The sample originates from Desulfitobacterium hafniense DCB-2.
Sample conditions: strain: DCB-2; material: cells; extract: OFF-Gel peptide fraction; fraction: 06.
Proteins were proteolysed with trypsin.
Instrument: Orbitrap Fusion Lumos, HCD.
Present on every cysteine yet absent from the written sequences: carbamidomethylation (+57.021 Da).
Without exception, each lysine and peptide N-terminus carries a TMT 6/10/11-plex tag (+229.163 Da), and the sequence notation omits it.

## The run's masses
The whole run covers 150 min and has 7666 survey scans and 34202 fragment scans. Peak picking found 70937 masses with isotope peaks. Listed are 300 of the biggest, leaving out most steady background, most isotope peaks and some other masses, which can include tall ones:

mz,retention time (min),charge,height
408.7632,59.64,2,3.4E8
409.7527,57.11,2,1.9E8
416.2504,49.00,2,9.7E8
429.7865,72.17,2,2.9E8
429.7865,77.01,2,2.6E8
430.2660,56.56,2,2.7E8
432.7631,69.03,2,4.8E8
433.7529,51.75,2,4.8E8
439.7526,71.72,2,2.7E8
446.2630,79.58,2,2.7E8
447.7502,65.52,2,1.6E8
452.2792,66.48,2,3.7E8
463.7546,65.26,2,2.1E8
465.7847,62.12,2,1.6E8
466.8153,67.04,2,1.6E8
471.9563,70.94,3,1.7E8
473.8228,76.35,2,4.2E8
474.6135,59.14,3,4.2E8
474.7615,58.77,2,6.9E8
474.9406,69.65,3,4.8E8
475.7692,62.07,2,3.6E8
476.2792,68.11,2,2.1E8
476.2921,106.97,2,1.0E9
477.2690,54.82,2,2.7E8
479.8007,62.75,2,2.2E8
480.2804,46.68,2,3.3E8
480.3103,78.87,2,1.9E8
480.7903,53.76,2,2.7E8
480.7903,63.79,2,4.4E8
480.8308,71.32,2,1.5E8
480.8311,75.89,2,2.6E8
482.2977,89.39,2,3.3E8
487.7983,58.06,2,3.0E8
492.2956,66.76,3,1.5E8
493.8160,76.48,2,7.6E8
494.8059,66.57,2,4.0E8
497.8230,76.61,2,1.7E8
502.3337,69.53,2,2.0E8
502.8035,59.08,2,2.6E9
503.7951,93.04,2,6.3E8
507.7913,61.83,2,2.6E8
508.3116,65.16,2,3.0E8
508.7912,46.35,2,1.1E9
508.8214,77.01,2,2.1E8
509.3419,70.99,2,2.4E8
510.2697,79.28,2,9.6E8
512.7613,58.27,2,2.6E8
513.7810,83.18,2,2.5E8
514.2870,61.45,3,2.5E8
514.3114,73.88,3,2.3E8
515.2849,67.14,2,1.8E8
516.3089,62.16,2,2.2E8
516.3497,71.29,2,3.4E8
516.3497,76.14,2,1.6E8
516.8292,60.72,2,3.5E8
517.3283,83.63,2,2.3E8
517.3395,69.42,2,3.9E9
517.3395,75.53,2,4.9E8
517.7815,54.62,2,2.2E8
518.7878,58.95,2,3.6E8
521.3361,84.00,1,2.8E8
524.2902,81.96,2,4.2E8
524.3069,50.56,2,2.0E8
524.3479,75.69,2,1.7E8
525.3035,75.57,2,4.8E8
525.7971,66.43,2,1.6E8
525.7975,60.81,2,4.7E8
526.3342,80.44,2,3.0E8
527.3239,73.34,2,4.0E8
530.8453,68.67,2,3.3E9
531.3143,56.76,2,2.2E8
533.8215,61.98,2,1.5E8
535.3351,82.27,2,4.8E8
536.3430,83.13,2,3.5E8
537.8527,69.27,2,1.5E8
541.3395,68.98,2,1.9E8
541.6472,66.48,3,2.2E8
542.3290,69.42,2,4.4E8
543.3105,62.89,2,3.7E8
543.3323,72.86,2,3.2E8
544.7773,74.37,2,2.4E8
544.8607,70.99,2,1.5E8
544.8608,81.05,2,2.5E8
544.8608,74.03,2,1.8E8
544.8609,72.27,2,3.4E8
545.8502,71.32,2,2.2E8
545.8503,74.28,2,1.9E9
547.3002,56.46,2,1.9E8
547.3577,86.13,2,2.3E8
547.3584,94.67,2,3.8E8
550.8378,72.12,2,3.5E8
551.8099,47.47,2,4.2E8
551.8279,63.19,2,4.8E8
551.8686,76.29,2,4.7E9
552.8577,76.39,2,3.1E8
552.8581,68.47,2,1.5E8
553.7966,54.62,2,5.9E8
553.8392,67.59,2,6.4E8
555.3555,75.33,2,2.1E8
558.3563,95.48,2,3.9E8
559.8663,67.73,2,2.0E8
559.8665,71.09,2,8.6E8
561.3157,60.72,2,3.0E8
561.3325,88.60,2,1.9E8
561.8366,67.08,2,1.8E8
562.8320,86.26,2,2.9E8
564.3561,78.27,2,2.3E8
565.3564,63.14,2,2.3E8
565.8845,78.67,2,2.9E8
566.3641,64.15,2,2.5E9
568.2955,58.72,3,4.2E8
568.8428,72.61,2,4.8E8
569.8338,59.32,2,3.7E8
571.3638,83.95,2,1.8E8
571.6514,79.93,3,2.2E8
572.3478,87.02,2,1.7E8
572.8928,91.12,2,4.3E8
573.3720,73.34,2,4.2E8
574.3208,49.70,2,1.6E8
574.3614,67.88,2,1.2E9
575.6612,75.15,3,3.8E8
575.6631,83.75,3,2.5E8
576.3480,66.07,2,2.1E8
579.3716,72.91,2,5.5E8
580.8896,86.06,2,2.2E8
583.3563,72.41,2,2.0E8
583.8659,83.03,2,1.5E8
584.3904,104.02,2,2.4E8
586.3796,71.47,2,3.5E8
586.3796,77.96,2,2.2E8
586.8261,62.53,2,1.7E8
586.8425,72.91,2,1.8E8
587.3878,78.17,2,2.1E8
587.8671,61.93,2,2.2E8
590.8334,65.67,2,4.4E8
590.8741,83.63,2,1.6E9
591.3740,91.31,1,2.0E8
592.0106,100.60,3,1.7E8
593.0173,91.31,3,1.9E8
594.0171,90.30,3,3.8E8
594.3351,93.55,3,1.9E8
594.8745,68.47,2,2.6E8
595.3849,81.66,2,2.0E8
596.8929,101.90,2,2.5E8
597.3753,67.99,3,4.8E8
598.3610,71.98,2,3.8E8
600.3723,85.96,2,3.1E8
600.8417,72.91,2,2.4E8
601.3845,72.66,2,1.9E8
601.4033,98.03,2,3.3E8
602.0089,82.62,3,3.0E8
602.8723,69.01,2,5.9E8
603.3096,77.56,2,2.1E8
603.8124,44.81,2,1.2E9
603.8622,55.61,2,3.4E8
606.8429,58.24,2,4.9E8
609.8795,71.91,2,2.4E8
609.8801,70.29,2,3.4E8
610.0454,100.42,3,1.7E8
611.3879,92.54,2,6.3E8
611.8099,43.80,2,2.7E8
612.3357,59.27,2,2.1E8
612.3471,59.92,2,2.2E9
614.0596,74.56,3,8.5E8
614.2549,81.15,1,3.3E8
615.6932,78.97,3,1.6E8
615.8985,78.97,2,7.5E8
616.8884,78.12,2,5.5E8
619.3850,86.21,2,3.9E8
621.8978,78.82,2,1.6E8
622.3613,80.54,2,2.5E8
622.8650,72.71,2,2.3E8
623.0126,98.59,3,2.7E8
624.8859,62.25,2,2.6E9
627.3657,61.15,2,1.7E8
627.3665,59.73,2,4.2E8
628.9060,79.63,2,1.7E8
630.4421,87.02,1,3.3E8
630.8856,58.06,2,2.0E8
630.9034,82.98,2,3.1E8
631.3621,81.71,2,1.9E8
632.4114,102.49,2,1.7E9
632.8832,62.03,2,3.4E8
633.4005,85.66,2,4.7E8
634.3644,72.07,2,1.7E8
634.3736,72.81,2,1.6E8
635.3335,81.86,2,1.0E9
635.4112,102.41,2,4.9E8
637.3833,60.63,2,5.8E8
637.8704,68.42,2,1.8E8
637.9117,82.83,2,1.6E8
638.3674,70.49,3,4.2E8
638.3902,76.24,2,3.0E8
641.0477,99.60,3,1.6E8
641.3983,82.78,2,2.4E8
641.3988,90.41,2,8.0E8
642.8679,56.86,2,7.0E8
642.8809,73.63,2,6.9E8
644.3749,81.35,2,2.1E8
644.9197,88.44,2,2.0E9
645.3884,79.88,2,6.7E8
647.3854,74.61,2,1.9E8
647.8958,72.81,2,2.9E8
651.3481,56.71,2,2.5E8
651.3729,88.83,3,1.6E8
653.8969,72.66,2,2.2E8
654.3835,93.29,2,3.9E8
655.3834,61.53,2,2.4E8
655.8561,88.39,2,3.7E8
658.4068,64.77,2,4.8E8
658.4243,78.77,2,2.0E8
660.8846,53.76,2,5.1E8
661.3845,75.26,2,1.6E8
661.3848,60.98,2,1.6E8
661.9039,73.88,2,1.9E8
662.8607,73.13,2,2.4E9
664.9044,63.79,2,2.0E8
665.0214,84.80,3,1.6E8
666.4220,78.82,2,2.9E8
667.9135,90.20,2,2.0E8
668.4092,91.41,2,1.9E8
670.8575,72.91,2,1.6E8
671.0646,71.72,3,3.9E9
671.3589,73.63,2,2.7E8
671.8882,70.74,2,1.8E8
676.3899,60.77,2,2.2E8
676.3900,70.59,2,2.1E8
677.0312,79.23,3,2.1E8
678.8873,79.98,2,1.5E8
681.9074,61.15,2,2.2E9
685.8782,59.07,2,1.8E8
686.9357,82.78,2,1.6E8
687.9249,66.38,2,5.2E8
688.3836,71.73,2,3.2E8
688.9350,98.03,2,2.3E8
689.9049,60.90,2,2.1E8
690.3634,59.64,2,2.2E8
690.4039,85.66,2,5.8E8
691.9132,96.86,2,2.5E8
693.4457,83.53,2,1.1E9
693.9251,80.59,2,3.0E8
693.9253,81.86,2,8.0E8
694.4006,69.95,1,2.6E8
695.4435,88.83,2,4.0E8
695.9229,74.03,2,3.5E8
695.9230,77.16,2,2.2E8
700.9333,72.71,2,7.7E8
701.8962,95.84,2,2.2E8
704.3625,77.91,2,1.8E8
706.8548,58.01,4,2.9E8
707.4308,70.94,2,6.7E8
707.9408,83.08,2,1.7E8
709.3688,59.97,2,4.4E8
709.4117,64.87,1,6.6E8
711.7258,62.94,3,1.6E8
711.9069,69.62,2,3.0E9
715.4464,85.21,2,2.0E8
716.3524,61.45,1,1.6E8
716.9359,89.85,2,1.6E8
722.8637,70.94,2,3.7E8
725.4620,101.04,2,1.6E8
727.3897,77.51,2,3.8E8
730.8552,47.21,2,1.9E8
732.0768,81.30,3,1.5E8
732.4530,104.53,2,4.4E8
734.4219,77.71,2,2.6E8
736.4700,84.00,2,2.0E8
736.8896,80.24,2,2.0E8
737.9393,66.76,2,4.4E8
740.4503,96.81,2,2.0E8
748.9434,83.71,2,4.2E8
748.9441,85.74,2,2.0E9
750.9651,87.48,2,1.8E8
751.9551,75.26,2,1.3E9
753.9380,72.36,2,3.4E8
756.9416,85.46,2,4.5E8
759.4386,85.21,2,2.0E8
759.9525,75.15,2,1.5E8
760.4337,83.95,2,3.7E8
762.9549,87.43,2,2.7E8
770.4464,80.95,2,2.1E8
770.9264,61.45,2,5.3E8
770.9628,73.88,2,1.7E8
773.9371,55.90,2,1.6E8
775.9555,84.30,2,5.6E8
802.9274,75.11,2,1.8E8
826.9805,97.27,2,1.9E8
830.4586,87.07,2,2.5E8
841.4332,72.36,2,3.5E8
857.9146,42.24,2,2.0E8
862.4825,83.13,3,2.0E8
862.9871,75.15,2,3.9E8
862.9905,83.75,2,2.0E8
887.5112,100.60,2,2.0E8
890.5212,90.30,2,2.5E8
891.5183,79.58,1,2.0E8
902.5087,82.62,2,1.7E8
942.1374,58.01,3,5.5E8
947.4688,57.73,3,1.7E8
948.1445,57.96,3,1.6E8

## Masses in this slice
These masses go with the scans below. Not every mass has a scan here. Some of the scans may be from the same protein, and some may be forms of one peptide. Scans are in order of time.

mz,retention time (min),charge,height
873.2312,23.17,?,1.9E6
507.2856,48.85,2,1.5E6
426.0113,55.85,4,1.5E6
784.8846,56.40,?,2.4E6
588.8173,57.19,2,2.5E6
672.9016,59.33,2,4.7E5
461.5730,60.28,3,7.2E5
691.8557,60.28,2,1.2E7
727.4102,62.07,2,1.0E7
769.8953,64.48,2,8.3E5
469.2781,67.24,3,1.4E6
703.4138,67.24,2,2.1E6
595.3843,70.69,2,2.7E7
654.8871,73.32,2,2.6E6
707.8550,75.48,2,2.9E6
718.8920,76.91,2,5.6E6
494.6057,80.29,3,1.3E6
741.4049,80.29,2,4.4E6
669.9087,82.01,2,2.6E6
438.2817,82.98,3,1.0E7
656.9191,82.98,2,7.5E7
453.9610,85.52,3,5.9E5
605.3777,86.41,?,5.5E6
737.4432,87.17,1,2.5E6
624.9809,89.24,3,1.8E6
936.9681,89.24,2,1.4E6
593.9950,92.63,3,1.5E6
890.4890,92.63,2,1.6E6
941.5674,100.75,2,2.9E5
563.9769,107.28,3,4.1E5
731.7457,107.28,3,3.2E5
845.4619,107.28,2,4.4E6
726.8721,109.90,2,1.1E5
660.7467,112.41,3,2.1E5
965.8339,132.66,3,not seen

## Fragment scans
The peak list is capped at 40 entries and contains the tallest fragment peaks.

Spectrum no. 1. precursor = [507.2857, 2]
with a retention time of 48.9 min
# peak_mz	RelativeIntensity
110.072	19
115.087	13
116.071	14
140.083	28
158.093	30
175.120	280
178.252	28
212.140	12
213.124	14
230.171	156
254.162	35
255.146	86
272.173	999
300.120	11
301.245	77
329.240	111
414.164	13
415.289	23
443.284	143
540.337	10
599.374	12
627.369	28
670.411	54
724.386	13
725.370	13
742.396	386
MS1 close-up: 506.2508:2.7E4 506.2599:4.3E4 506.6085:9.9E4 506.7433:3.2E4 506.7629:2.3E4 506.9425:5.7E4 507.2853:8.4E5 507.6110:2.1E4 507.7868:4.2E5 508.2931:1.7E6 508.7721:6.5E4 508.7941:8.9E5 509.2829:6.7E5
Identified fragments:
175.120: y1
272.173: y2
329.240: b1
443.284: b2
540.337: b3
627.369: b4
742.396: b5
158.093: y1-NH3
254.162: y2-H2O
255.146: y2-NH3
724.386: b5-H2O
725.370: b5-NH3
301.245: a1
415.289: a2
599.374: a4
300.120: int PSD
414.164: int NPSD
230.171: tag ion
Candidates, best first:
* VNPSDPR: confident, 99%
From: D-lactate dehydrogenase (cytochrome) (Dhaf_3228, B8G1J4)

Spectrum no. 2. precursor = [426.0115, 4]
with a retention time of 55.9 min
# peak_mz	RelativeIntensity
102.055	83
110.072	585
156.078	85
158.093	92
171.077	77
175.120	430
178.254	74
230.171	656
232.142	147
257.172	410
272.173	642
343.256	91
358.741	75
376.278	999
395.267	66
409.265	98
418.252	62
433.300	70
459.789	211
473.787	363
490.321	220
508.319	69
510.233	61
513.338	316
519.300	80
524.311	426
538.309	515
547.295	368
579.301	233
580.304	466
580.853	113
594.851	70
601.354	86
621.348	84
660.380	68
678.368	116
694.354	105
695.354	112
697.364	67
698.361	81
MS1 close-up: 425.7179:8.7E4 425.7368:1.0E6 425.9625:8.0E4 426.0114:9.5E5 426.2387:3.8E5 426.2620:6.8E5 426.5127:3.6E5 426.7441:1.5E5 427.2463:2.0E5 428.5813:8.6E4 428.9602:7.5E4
Identified fragments:
376.278: y1
513.338: y2
257.172: y2++
358.741: b2++
409.265: b3++
473.787: b4++
538.309: b5++
594.851: b6++
102.055: Imm-E
110.072: Imm-H
230.171: tag ion
Candidates, best first:
* EKTEELHK: confident, 99%
From: Polyprenyl synthetase (Dhaf_3184, B8G1F2)

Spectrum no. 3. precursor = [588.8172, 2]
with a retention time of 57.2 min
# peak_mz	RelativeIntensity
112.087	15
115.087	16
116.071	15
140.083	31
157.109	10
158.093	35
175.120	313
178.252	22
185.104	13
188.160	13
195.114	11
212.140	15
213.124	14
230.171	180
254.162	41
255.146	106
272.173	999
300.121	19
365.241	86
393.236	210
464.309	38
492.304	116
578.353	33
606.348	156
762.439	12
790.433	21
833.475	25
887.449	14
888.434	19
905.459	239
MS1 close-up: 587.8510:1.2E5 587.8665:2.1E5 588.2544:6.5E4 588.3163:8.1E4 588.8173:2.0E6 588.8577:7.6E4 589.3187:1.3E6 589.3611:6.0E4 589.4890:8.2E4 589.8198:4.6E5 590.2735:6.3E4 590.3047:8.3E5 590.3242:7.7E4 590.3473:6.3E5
Relative to scan 1, the neutral mass is about 163.06 Da heavier. The peaks in common include scan 1's y1 and y2. Shifted by that mass: scan 1's b1 to 492.304 (b2 here), b2 to 606.348 (b3 here), b4 to 790.433 (b5 here), b5 to 905.459 (b6 here).
Identified fragments:
175.120: y1
272.173: y2
393.236: b1
492.304: b2
606.348: b3
790.433: b5
905.459: b6
157.109: y1-H2O
158.093: y1-NH3
254.162: y2-H2O
255.146: y2-NH3
887.449: b6-H2O
888.434: b6-NH3
365.241: a1
464.309: a2
578.353: a3
762.439: a5
300.121: int PSD
112.087: Imm-R-NH3
230.171: tag ion
Candidates, best first:
* YVNPSDPR: confident, 99%
From: D-lactate dehydrogenase (cytochrome) (Dhaf_3228, B8G1J4)

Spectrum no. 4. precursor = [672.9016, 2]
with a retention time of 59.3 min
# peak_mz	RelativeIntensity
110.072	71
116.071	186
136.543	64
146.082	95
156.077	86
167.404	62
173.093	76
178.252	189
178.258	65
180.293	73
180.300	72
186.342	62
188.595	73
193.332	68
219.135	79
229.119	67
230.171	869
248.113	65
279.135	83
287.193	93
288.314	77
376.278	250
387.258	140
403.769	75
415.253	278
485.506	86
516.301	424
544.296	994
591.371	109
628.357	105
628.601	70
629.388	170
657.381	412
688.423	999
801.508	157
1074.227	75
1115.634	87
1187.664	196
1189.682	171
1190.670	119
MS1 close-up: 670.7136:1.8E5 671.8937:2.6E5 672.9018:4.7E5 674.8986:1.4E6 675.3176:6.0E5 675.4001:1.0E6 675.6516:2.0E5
Identified fragments:
376.278: y1
591.371: y3
688.423: y4
801.508: y5
287.193: b1
415.253: b2
544.296: b3
657.381: b4
387.258: a2
516.301: a3
629.388: a4
230.171: tag ion
Candidates, best first:
* GQEIPSQK: confident, 99%
From: Flagellar Assembly Protein A N-terminal region domain-containing protein (Dhaf_4099, B8FTL6)

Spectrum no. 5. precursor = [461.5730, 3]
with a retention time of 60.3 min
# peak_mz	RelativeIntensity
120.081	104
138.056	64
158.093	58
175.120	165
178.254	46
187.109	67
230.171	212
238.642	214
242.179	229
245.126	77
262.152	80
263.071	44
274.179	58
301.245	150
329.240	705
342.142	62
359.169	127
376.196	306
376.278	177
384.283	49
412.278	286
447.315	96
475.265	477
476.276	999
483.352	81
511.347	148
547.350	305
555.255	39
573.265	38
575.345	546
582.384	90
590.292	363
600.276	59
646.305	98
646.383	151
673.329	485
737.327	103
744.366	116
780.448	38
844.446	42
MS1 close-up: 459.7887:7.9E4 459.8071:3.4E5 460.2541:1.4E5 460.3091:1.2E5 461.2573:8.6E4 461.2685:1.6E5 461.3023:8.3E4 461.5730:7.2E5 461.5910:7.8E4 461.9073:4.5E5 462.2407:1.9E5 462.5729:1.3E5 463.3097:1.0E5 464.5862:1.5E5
Identified fragments:
175.120: y1
262.152: y2
376.196: y3
475.265: y4
590.292: y5
737.327: y6
329.240: b1
476.276: b2
575.345: b3
646.383: b4
158.093: y1-NH3
245.126: y2-NH3
359.169: y3-NH3
573.265: y5-NH3
673.329: y6-CH4SO
744.366: y7-CH4SO
412.278: b2-CH4SO
511.347: b3-CH4SO
582.384: b4-CH4SO
844.446: b6-CH4SO
301.245: a1
547.350: a3
263.071: int M[+15.9949]D
230.171: tag ion
Candidates, best first:
* VM[+15.9949]VAM[+15.9949]DVNSR: confident, 99%
From: Orotidine 5'-phosphate decarboxylase (pyrF, B8FT07)

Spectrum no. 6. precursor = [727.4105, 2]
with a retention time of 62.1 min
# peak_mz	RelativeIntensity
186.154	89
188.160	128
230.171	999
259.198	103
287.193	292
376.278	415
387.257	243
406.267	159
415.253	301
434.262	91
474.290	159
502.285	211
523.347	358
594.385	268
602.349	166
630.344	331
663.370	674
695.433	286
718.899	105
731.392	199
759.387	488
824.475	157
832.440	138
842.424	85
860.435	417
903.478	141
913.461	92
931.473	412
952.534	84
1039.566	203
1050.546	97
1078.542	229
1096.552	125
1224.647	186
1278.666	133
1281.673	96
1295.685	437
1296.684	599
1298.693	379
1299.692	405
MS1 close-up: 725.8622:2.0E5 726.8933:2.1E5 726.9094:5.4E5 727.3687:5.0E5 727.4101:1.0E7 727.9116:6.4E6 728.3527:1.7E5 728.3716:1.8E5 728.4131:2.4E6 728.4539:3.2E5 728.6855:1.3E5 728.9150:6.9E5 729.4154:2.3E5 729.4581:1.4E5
Identified fragments:
376.278: y1
523.347: y2
594.385: y3
695.433: y4
824.475: y5
952.534: y6
1039.566: y7
287.193: b1
415.253: b2
502.285: b3
630.344: b4
759.387: b5
860.435: b6
931.473: b7
1078.542: b8
842.424: b6-H2O
913.461: b7-H2O
259.198: a1
387.257: a2
474.290: a3
602.349: a4
731.392: a5
832.440: a6
903.478: a7
1050.546: a8
718.899: parent-NH3++
230.171: tag ion
Candidates, best first:
* GQSQETAFK: confident, 99%
From: Flagellar Assembly Protein A N-terminal region domain-containing protein (Dhaf_4099, B8FTL6)

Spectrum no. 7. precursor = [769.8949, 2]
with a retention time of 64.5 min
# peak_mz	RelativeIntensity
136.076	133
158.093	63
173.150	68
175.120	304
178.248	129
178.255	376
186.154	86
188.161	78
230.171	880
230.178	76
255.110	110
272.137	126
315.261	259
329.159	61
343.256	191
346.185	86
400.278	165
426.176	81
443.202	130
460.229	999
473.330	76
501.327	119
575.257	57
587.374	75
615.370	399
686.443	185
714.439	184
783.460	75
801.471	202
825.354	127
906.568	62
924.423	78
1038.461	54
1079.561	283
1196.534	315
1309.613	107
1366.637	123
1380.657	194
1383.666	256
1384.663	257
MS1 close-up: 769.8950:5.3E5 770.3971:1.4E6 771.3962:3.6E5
Identified fragments:
175.120: y1
346.185: y3
460.229: y4
575.257: y5
825.354: y7
924.423: y8
1038.461: y9
1196.534: y11
343.256: b1
400.278: b2
501.327: b3
615.370: b4
714.439: b5
801.471: b6
1079.561: b8
158.093: y1-NH3
272.137: y2-NH3
329.159: y3-NH3
443.202: y4-NH3
783.460: b6-H2O
315.261: a1
473.330: a3
587.374: a4
686.443: a5
136.076: Imm-Y
230.171: tag ion
Candidates, best first:
* LGTNVSYDNGNR: confident, 99%
From: LPXTG-motif cell wall anchor domain protein (Dhaf_4303, B8FUN8)

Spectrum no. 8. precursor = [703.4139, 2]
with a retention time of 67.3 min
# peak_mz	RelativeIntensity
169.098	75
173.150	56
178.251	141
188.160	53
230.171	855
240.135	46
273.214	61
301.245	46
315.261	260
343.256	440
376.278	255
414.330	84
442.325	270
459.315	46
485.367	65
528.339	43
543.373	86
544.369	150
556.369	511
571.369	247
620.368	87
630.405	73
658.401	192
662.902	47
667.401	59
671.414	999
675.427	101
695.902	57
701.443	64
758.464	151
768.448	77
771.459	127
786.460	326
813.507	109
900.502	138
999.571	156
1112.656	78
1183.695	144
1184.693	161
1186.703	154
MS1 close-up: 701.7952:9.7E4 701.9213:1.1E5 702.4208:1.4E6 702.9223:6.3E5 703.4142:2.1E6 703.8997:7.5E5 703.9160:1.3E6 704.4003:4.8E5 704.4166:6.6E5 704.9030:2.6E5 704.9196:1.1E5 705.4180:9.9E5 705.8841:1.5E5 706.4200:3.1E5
Identified fragments:
376.278: y1
620.368: y3
343.256: b1
442.325: b2
571.369: b3
658.401: b4
786.460: b5
459.315: y2-CH4SO
556.369: y3-CH4SO
771.459: y5-CH4SO
900.502: y6-CH4SO
999.571: y7-CH4SO
768.448: b5-H2O
315.261: a1
414.330: a2
543.373: a3
630.405: a4
758.464: a5
671.414: parent-CH4SO++
230.171: tag ion
Candidates, best first:
* LVESQPM[+15.9949]K: fairly confident, 95%
* LVESQP[+15.9949]MK: doubtful, 5%
From: Cytochrome bd ubiquinol oxidase subunit I (Dhaf_1310, B8G248)

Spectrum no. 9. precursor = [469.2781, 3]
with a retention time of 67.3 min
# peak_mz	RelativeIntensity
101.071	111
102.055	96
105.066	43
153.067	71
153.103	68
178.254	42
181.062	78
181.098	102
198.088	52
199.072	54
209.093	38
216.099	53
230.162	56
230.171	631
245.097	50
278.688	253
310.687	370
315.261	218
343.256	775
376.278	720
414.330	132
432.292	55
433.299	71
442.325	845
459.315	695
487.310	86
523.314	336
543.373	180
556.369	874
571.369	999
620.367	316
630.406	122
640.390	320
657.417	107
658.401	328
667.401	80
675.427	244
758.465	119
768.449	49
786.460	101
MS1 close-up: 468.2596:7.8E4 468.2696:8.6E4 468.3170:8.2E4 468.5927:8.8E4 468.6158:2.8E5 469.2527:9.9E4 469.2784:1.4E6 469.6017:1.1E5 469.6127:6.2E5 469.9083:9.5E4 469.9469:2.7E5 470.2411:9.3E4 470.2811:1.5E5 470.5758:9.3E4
The same neutral mass as scan 8, at another charge and at about the same time. Recurring here: that scan's b1, b2, b3, b4, b5, y1 and y3.
Identified fragments:
376.278: y1
523.314: y2
620.367: y3
310.687: y3++
343.256: b1
442.325: b2
571.369: b3
658.401: b4
786.460: b5
459.315: y2-CH4SO
556.369: y3-CH4SO
278.688: y3-CH4SO++
640.390: b4-H2O
768.449: b5-H2O
315.261: a1
414.330: a2
543.373: a3
630.406: a4
758.465: a5
198.088: int SQ-H2O
216.099: int SQ
245.097: int PM[+15.9949]
101.071: Imm-Q
102.055: Imm-E
230.171: tag ion
Candidates, best first:
* LVESQPM[+15.9949]K: confident, 99%
From: Cytochrome bd ubiquinol oxidase subunit I (Dhaf_1310, B8G248)

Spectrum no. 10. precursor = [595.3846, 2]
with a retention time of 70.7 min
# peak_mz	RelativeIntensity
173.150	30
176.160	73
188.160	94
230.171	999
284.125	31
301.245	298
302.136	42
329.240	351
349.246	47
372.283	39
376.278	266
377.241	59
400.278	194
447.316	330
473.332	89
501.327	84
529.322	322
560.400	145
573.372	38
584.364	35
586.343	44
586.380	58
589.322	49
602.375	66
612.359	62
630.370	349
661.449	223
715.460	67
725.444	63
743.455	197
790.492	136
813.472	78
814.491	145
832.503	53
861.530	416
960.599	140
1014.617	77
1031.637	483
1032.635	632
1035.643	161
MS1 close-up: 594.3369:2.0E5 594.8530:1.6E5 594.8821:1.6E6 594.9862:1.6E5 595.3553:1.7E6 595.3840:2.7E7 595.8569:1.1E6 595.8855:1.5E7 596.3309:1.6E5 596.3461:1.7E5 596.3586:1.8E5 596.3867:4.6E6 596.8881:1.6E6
Identified fragments:
376.278: y1
447.316: y2
560.400: y3
661.449: y4
790.492: y5
861.530: y6
329.240: b1
400.278: b2
529.322: b3
630.370: b4
743.455: b5
814.491: b6
612.359: b4-H2O
725.444: b5-H2O
301.245: a1
372.283: a2
501.327: a3
602.375: a4
715.460: a5
586.380: parent-H2O++
284.125: int AET-H2O
302.136: int AET
230.171: tag ion
Candidates, best first:
* VAETIAK: confident, 99%
From: Periplasmic solute binding protein (Dhaf_0042, B8FY06)

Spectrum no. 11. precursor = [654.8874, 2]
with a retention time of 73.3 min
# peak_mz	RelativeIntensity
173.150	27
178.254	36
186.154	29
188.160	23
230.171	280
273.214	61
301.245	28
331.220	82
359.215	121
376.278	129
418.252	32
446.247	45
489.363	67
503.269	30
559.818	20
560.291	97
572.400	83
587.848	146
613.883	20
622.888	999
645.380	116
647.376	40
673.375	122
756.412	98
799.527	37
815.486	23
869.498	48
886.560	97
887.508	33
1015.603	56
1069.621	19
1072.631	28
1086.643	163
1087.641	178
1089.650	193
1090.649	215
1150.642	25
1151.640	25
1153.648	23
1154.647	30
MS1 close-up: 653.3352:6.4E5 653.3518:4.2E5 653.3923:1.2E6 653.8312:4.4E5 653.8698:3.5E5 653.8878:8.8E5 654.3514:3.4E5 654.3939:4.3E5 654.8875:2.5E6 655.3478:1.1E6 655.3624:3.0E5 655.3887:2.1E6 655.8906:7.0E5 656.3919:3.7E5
Identified fragments:
376.278: y1
489.363: y2
359.215: b1
446.247: b2
503.269: b3
560.291: b4
673.375: b5
572.400: y3-CH4SO
799.527: y6-CH4SO
886.560: y7-CH4SO
756.412: b6-CH4SO
869.498: b7-CH4SO
331.220: a1
418.252: a2
645.380: a5
622.888: parent-CH4SO++
230.171: tag ion
Candidates, best first:
* ESGGLM[+15.9949]LK: confident, 99%
From: CRISPR-associated endonuclease Cas1 (cas1, Q24TT9)

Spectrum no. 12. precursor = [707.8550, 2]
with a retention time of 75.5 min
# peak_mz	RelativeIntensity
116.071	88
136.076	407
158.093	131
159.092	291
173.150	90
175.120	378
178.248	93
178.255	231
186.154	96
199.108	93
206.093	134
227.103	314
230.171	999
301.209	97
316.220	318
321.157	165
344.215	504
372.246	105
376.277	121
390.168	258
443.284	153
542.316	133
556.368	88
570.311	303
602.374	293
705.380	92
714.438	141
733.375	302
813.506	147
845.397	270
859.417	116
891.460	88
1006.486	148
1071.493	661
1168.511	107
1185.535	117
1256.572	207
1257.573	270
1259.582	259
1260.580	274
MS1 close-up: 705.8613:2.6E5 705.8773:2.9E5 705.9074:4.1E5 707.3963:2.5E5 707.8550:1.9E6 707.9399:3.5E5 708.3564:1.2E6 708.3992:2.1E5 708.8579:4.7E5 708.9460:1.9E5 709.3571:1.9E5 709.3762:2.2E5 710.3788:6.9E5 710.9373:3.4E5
Identified fragments:
175.120: y1
845.397: y6
1071.493: y8
344.215: b1
570.311: b3
733.375: b4
1006.486: b6
158.093: y1-NH3
321.157: y2-NH3
316.220: a1
542.316: a3
705.380: a4
199.108: int PE-CO
227.103: int PE
390.168: int PEY
136.076: Imm-Y
159.092: Imm-W
230.171: tag ion
Candidates, best first:
* NPEYWSAYR: confident, 99%
From: Carboxyl-terminal protease (Dhaf_4427, B8FVN0)

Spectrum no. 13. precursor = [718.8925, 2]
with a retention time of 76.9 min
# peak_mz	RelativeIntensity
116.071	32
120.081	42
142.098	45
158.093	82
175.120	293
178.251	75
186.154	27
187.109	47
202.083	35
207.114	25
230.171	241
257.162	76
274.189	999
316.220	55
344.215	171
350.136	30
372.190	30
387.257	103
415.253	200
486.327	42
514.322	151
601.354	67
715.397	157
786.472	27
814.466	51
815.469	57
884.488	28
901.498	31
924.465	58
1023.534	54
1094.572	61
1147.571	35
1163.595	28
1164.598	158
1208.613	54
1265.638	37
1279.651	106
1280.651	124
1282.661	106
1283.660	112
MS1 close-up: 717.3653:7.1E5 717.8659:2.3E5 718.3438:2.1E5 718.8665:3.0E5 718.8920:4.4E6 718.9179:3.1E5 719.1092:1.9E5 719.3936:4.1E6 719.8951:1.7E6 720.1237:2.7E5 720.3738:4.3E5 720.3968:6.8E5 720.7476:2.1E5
Identified fragments:
175.120: y1
274.189: y2
344.215: b1
415.253: b2
514.322: b3
601.354: b4
715.397: b5
814.466: b6
901.498: b7
1163.595: b9
158.093: y1-NH3
257.162: y2-NH3
372.190: y3-NH3
316.220: a1
387.257: a2
486.327: a3
786.472: a6
187.109: int VS
202.083: int SN
350.136: int SFD
120.081: Imm-F
230.171: tag ion
Candidates, best first:
* NAVSNVSFDVR: confident, 99%
From: ABC transporter related (Dhaf_2258, B8FSS8)

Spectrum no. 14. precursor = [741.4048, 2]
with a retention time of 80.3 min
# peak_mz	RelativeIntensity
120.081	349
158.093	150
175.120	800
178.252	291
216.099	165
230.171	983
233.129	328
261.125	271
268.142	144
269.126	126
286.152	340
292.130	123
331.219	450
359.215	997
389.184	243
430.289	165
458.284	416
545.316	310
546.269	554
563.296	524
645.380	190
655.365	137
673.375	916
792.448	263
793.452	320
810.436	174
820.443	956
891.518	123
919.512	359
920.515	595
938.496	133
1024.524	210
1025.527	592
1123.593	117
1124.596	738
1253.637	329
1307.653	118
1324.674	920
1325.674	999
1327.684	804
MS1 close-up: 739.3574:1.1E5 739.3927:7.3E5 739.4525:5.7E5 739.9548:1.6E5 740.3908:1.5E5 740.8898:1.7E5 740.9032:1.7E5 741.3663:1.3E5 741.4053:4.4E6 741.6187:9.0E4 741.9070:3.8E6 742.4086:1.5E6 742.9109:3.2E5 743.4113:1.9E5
Identified fragments:
175.120: y1
563.296: y4
1024.524: y8
1123.593: y9
359.215: b1
458.284: b2
545.316: b3
673.375: b4
820.443: b5
919.512: b6
158.093: y1-NH3
286.152: y2-NH3
546.269: y4-NH3
655.365: b4-H2O
331.219: a1
430.289: a2
645.380: a4
792.448: a5
891.518: a6
216.099: int SQ
233.129: int PY-CO
261.125: int PY
292.130: int YQ
389.184: int PYQ
120.081: Imm-F
230.171: tag ion
Candidates, best first:
* EVSQFVPYQR: confident, 99%
From: D-lactate dehydrogenase (cytochrome) (Dhaf_3228, B8G1J4)

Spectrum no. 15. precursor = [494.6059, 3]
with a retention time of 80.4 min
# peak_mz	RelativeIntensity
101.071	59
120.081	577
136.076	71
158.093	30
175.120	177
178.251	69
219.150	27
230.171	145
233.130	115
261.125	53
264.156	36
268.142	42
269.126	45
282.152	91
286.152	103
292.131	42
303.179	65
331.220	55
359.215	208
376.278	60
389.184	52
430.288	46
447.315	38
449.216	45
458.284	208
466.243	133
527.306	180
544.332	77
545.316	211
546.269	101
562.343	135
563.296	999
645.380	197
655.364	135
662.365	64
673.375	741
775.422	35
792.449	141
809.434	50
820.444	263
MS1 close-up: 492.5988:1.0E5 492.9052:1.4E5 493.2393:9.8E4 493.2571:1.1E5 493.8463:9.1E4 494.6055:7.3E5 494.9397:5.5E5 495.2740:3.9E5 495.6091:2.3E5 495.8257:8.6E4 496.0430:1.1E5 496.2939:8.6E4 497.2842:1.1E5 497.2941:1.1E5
The same neutral mass as scan 14, in a different charge state and at about the same time. Shared peaks include scan 14's b1, b2, b3, b4, b5, y1 and y4.
Identified fragments:
175.120: y1
303.179: y2
466.243: y3
563.296: y4
282.152: y4++
662.365: y5
809.434: y6
359.215: b1
458.284: b2
545.316: b3
673.375: b4
820.444: b5
158.093: y1-NH3
286.152: y2-NH3
449.216: y3-NH3
546.269: y4-NH3
527.306: b3-H2O
655.364: b4-H2O
331.220: a1
430.288: a2
645.380: a4
792.449: a5
233.130: int PY-CO
261.125: int PY
292.131: int YQ
389.184: int PYQ
101.071: Imm-Q
120.081: Imm-F
136.076: Imm-Y
230.171: tag ion
Candidates, best first:
* EVSQFVPYQR: confident, 99%
From: D-lactate dehydrogenase (cytochrome) (Dhaf_3228, B8G1J4)

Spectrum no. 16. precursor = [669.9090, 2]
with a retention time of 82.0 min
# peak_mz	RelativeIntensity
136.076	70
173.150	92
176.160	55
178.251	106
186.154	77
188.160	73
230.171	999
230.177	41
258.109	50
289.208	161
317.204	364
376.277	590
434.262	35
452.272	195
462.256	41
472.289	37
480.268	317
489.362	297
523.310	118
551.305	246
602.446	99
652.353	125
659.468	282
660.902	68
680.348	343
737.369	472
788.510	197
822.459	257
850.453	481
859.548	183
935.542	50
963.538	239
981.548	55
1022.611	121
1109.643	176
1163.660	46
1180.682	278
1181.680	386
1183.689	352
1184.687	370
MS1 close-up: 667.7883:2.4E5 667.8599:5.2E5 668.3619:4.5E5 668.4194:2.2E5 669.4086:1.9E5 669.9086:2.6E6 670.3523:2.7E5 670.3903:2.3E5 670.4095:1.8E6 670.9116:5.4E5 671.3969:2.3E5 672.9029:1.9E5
Identified fragments:
376.277: y1
489.362: y2
602.446: y3
659.468: y4
788.510: y5
859.548: y6
1022.611: y7
317.204: b1
480.268: b2
551.305: b3
680.348: b4
737.369: b5
850.453: b6
963.538: b7
462.256: b2-H2O
289.208: a1
452.272: a2
523.310: a3
652.353: a4
822.459: a6
935.542: a7
660.902: parent-H2O++
258.109: int AEG
136.076: Imm-Y
230.171: tag ion
Candidates, best first:
* SYAEGLIK: confident, 99%
From: ABC transporter related (Dhaf_2258, B8FSS8)

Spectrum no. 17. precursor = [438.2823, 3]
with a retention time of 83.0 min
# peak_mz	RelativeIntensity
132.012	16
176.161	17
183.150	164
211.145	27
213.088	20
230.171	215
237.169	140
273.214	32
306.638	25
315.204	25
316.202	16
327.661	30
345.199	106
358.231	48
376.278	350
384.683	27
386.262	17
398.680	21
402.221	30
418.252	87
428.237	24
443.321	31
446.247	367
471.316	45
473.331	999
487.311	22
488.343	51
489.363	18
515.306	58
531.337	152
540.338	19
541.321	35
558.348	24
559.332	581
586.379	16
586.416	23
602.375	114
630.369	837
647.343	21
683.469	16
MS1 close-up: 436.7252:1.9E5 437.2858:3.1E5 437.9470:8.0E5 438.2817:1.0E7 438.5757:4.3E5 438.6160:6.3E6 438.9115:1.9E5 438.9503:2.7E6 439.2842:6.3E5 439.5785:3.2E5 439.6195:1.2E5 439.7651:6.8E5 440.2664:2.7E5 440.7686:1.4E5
Identified fragments:
376.278: y1
473.331: y2
237.169: y2++
586.416: y3
683.469: y4
345.199: b1
446.247: b2
559.332: b3
630.369: b4
428.237: b2-H2O
541.321: b3-H2O
418.252: a2
531.337: a3
602.375: a4
183.150: int PL-CO
211.145: int PL
230.171: tag ion
Candidates, best first:
* DTLAPLPK: confident, 99%
From: Periplasmic solute binding protein (Dhaf_0042, B8FY06)

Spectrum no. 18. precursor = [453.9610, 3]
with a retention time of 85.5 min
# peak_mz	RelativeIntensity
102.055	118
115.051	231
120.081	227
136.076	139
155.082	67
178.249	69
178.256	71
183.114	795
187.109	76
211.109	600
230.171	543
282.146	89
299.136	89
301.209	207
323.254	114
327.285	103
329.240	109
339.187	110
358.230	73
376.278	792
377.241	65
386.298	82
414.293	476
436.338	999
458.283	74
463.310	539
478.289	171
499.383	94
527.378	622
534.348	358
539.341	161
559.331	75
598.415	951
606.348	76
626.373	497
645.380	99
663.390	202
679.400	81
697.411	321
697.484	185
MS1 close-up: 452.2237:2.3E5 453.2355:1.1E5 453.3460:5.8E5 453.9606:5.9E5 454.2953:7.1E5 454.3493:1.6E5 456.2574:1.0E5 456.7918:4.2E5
Identified fragments:
376.278: y1
463.310: y2
534.348: y3
663.390: y4
301.209: b1
414.293: b2
527.378: b3
598.415: b4
697.484: b5
645.380: y4-H2O
386.298: a2
499.383: a3
102.055: Imm-E
230.171: tag ion
Candidates, best first:
* ALIAVEASK: confident, 99%
From: Periplasmic solute binding protein (Dhaf_0042, B8FY06)

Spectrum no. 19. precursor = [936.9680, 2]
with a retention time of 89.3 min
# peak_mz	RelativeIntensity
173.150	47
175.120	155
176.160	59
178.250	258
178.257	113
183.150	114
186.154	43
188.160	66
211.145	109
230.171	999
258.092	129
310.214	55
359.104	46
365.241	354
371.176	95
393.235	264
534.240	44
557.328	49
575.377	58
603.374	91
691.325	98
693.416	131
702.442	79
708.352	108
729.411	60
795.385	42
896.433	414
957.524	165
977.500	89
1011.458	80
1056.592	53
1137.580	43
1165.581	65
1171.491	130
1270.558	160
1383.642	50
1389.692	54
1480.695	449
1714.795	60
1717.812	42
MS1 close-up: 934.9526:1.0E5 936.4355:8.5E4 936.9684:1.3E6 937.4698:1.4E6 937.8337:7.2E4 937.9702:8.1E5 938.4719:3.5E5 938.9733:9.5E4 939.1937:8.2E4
Identified fragments:
175.120: y1
708.352: y5
795.385: y6
896.433: y7
1011.458: y8
1171.491: y9
1270.558: y10
1383.642: y11
1480.695: y12
393.235: b1
603.374: b3
702.442: b4
977.500: b6
1165.581: b8
691.325: y5-NH3
365.241: a1
575.377: a3
1137.580: a8
183.150: int PI-CO
211.145: int PI
258.092: int PC
310.214: int PIV
371.176: int PCL
534.240: int PCLY
230.171: tag ion
Candidates, best first:
* YPIVCDTSPCLYR: confident, 99%
From: D-lactate dehydrogenase (cytochrome) (Dhaf_3228, B8G1J4)

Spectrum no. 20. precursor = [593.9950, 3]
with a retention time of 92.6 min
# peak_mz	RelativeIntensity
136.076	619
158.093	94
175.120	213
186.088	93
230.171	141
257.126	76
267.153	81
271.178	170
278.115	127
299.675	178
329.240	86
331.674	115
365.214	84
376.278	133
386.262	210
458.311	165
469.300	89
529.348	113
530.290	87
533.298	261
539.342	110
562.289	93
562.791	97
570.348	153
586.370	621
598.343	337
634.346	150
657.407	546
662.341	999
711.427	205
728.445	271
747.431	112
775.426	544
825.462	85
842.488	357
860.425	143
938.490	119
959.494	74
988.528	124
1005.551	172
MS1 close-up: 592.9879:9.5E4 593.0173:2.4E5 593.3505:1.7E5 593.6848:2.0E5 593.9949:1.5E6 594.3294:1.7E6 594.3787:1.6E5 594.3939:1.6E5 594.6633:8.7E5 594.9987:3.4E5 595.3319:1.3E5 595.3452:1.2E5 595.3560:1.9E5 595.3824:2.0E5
Identified fragments:
175.120: y1
458.311: y4
529.348: y5
586.370: y6
657.407: y7
728.445: y8
842.488: y9
1005.551: y10
329.240: b1
386.262: b2
533.298: b3
662.341: b4
775.426: b5
938.490: b6
158.093: y1-NH3
271.178: y2-NH3
825.462: y9-NH3
988.528: y10-NH3
469.300: b3-CH4SO
598.343: b4-CH4SO
711.427: b5-CH4SO
634.346: a4
747.431: a5
186.088: int NA
257.126: int NAA
278.115: int YN
136.076: Imm-Y
230.171: tag ion
Candidates, best first:
* VGM[+15.9949]ELYNAAGAGIIR: confident, 99%
From: Orotidine 5'-phosphate decarboxylase (pyrF, B8FT07)

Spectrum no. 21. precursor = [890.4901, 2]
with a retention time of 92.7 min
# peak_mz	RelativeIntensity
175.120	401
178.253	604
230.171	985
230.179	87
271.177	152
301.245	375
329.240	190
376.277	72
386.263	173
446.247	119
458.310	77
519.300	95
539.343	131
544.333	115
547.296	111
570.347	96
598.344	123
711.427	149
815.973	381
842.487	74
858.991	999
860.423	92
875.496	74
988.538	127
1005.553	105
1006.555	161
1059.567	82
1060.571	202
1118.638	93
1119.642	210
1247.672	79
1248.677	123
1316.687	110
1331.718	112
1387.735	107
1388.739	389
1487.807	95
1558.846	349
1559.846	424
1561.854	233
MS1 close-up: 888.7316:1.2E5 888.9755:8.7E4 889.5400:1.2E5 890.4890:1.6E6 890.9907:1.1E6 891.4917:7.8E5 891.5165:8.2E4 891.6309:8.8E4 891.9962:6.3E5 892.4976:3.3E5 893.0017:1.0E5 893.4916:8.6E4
The same neutral mass as scan 20, in a different charge state and at about the same time. Shared peaks include that scan's b1, b2, y1, y4, y9 and y10.
Identified fragments:
175.120: y1
458.310: y4
842.487: y9
1005.553: y10
1118.638: y11
1247.672: y12
329.240: b1
386.263: b2
271.177: y2-NH3
1387.735: y14-CH4SO
598.344: b4-CH4SO
711.427: b5-CH4SO
988.538: b7-CH4SO
1059.567: b8-CH4SO
301.245: a1
230.171: tag ion
Candidates, best first:
* VGM[+15.9949]ELYNAAGAGIIR: confident, 99%
From: Orotidine 5'-phosphate decarboxylase (pyrF, B8FT07)

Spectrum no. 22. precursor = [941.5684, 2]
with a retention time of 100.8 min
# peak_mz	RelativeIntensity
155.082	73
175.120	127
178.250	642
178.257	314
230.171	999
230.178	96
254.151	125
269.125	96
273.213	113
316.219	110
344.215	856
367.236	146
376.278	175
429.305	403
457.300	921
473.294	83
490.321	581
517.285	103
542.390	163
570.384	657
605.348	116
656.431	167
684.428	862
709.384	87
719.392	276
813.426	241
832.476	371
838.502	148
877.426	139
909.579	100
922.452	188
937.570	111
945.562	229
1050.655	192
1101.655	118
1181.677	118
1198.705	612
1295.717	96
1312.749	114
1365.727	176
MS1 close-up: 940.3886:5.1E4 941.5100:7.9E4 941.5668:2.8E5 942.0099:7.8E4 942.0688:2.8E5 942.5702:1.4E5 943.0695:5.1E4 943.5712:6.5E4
Identified fragments:
376.278: y1
490.321: y2
605.348: y3
719.392: y4
832.476: y5
945.562: y6
1101.655: y8
1198.705: y9
1312.749: y10
344.215: b1
457.300: b2
570.384: b3
684.428: b4
838.502: b6
937.570: b7
1050.655: b8
473.294: y2-NH3
1181.677: y9-NH3
1295.717: y10-NH3
316.219: a1
429.305: a2
542.390: a3
656.431: a4
909.579: a7
155.082: int PG
254.151: int PGV
269.125: int NPG
367.236: int PGVI
230.171: tag ion
Candidates, best first:
* NLLNPGVIINDNK: confident, 99%
From: D-lactate dehydrogenase (cytochrome) (Dhaf_3228, B8G1J4)

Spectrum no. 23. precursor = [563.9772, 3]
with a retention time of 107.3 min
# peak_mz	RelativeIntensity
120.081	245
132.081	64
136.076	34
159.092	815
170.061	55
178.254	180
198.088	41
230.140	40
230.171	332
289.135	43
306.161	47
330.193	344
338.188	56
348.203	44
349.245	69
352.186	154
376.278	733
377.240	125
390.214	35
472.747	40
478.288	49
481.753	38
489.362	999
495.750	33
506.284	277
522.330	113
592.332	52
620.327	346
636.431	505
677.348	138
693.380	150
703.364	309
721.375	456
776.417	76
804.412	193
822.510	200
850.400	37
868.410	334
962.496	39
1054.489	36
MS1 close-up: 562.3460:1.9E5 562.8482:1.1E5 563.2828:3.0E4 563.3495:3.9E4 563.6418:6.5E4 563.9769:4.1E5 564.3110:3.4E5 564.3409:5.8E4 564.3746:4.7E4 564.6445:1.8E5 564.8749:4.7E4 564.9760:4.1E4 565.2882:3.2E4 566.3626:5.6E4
Identified fragments:
376.278: y1
489.362: y2
636.431: y3
822.510: y4
377.240: b1
506.284: b2
620.327: b3
721.375: b4
868.410: b5
1054.489: b6
703.364: b4-H2O
804.412: b5-CH4SO
850.400: b5-H2O
349.245: a1
478.288: a2
592.332: a3
693.380: a4
120.081: Imm-F
159.092: Imm-W
230.171: tag ion
Candidates, best first:
* FENTM[+15.9949]WFLK: confident, 99%
From: Cytochrome bd ubiquinol oxidase subunit I (Dhaf_1310, B8G248)

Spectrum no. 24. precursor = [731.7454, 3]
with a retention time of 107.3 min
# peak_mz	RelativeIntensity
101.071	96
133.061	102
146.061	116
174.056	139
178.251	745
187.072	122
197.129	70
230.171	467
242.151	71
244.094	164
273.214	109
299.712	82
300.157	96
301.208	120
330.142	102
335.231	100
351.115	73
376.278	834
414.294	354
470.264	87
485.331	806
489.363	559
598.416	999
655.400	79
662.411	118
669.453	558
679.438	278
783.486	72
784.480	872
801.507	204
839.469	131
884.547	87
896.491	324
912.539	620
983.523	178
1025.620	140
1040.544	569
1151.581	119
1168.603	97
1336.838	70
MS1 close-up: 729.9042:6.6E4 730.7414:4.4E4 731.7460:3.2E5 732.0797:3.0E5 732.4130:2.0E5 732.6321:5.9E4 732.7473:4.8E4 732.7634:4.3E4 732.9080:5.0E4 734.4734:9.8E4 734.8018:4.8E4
Identified fragments:
376.278: y1
489.363: y2
679.438: y3
839.469: y4
896.491: y5
983.523: y6
1040.544: y7
1168.603: y8
301.208: b1
414.294: b2
485.331: b3
598.416: b4
669.453: b5
784.480: b6
912.539: b7
1025.620: b8
662.411: y3-NH3
1151.581: y8-NH3
273.214: a1
884.547: a7
187.072: int AD
242.151: int QL
244.094: int DQ
300.157: int LAD
330.142: int QGSG
351.115: int CW[+3.9949]
101.071: Imm-Q
230.171: tag ion
Candidates, best first:
* ALALADQLQGSGCW[+3.9949]LK: fairly confident, 90%
From: Orotidine 5'-phosphate decarboxylase (pyrF, B8FT07)

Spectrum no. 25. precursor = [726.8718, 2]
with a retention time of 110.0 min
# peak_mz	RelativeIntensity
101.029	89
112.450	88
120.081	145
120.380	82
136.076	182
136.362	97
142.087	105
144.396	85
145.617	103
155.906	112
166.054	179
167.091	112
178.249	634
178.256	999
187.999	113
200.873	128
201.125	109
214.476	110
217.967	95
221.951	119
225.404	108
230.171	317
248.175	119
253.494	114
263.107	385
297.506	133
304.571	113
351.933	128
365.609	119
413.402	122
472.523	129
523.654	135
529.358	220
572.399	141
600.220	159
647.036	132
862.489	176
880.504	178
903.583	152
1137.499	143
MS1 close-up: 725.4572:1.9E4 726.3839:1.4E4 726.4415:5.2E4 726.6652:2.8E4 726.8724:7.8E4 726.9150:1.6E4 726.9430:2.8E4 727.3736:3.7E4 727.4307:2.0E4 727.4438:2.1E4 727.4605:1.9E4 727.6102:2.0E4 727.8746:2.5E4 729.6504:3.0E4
Identified fragments:
166.054: y1
263.107: y2
529.358: b3
880.504: b6
862.489: b6-H2O
120.081: Imm-F
136.076: Imm-Y
230.171: tag ion
Candidates, best first:
* LSVYTSFYPM[+15.9949]: tentative, 60%
From: Periplasmic solute binding protein (Dhaf_0042, B8FY06), if the peptide is right

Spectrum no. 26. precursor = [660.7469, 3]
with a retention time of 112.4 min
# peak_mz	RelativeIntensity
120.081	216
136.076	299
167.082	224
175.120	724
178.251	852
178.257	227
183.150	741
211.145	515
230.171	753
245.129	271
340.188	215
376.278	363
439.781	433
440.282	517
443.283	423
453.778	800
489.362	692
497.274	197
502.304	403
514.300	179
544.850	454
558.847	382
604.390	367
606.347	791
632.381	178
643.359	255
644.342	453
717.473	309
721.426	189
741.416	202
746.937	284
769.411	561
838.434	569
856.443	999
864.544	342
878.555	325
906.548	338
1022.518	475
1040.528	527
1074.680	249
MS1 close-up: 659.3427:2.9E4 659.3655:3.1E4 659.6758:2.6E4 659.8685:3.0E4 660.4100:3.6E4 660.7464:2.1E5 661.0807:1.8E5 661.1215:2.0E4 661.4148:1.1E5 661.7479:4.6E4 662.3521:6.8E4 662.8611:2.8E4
Identified fragments:
376.278: y1
489.362: y2
604.390: y3
717.473: y4
864.544: y5
1074.680: y7
906.548: b4
453.778: b4++
502.304: b5++
558.847: b6++
632.381: b7++
878.555: a4
120.081: Imm-F
230.171: tag ion
Candidates, best first:
* DKGFPIFLDLK: confident, 99%
From: Orotidine 5'-phosphate decarboxylase (pyrF, B8FT07)

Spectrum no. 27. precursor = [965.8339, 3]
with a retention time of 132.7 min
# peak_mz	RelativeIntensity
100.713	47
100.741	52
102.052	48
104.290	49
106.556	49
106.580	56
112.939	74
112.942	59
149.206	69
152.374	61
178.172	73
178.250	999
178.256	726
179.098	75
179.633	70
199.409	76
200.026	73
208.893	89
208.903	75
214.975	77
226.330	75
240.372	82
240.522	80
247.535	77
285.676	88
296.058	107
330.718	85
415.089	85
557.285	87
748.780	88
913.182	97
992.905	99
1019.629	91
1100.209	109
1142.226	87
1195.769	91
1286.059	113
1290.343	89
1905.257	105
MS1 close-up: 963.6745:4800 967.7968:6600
Identified fragments: no ion series assigned
Candidates, best first: no reliable match

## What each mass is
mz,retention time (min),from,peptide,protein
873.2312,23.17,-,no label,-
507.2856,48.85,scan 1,VNPSDPR,D-lactate dehydrogenase (cytochrome) (B8G1J4)
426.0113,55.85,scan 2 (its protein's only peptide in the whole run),EKTEELHK,Polyprenyl synthetase (B8G1F2) (rests on one peptide)
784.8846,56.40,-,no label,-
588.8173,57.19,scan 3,YVNPSDPR,D-lactate dehydrogenase (cytochrome) (B8G1J4)
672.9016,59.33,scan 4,GQEIPSQK,Flagellar Assembly Protein A N-terminal region domain-containing protein (B8FTL6)
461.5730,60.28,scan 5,VM[+15.9949]VAM[+15.9949]DVNSR,pyrF
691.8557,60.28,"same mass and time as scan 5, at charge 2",VM[+15.9949]VAM[+15.9949]DVNSR,pyrF
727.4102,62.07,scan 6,GQSQETAFK,Flagellar Assembly Protein A N-terminal region domain-containing protein (B8FTL6)
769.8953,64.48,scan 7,LGTNVSYDNGNR,LPXTG-motif cell wall anchor domain protein (B8FUN8)
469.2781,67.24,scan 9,LVESQPM[+15.9949]K,Cytochrome bd ubiquinol oxidase subunit I (B8G248)
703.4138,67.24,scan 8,LVESQPM[+15.9949]K (site uncertain),Cytochrome bd ubiquinol oxidase subunit I (B8G248)
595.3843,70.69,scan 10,VAETIAK,Periplasmic solute binding protein (B8FY06)
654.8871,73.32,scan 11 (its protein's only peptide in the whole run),ESGGLM[+15.9949]LK,cas1 (rests on one peptide)
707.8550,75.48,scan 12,NPEYWSAYR,Carboxyl-terminal protease (B8FVN0)
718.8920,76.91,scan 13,NAVSNVSFDVR,ABC transporter related (B8FSS8)
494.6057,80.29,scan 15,EVSQFVPYQR,D-lactate dehydrogenase (cytochrome) (B8G1J4)
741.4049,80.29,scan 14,EVSQFVPYQR,D-lactate dehydrogenase (cytochrome) (B8G1J4)
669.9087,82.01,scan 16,SYAEGLIK,ABC transporter related (B8FSS8)
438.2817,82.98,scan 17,DTLAPLPK,Periplasmic solute binding protein (B8FY06)
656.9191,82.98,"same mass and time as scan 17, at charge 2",DTLAPLPK,Periplasmic solute binding protein (B8FY06)
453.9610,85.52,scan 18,ALIAVEASK,Periplasmic solute binding protein (B8FY06)
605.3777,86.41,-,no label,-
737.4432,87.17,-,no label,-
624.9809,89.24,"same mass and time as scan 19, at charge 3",YPIVCDTSPCLYR,D-lactate dehydrogenase (cytochrome) (B8G1J4)
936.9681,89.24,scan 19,YPIVCDTSPCLYR,D-lactate dehydrogenase (cytochrome) (B8G1J4)
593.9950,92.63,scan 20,VGM[+15.9949]ELYNAAGAGIIR,pyrF
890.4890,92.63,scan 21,VGM[+15.9949]ELYNAAGAGIIR,pyrF
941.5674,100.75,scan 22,NLLNPGVIINDNK,D-lactate dehydrogenase (cytochrome) (B8G1J4)
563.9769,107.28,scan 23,FENTM[+15.9949]WFLK,Cytochrome bd ubiquinol oxidase subunit I (B8G248)
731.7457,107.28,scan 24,ALALADQLQGSGCW[+3.9949]LK,pyrF
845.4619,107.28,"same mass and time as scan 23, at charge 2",FENTM[+15.9949]WFLK,Cytochrome bd ubiquinol oxidase subunit I (B8G248)
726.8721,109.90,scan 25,LSVYTSFYPM[+15.9949] (uncertain),"Periplasmic solute binding protein (B8FY06), if the peptide is right"
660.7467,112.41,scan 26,DKGFPIFLDLK,pyrF
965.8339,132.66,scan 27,no label,-

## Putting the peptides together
- Scans 1, 3, 14, 15, 19 and 22: 5 peptides of D-lactate dehydrogenase (cytochrome) (Dhaf_3228, B8G1J4). These scans cover residues 14-21, 43-52, 541-553 and 828-840 of its 978 residues.
- Scans 4 and 6: 2 peptides of Flagellar Assembly Protein A N-terminal region domain-containing protein (Dhaf_4099, B8FTL6). These scans cover residues 54-62 and 236-243 of its 598 residues.
- Scans 5, 20, 21, 24 and 26: 4 peptides of Orotidine 5'-phosphate decarboxylase (pyrF, B8FT07). These scans cover residues 14-23, 26-56 and 60-70 of its 242 residues.
- Scans 8, 9 and 23: 2 peptides of Cytochrome bd ubiquinol oxidase subunit I (Dhaf_1310, B8G248). These scans cover residues 242-249 and 356-364 of its 462 residues.
- Scans 10, 17 and 18: 3 peptides of Periplasmic solute binding protein (Dhaf_0042, B8FY06). These scans cover residues 116-124, 214-221 and 284-290 of its 332 residues. Scan 25 may belong here too.
- Scans 13 and 16: 2 peptides of ABC transporter related (Dhaf_2258, B8FSS8). These scans cover residues 273-283 and 381-388 of its 514 residues.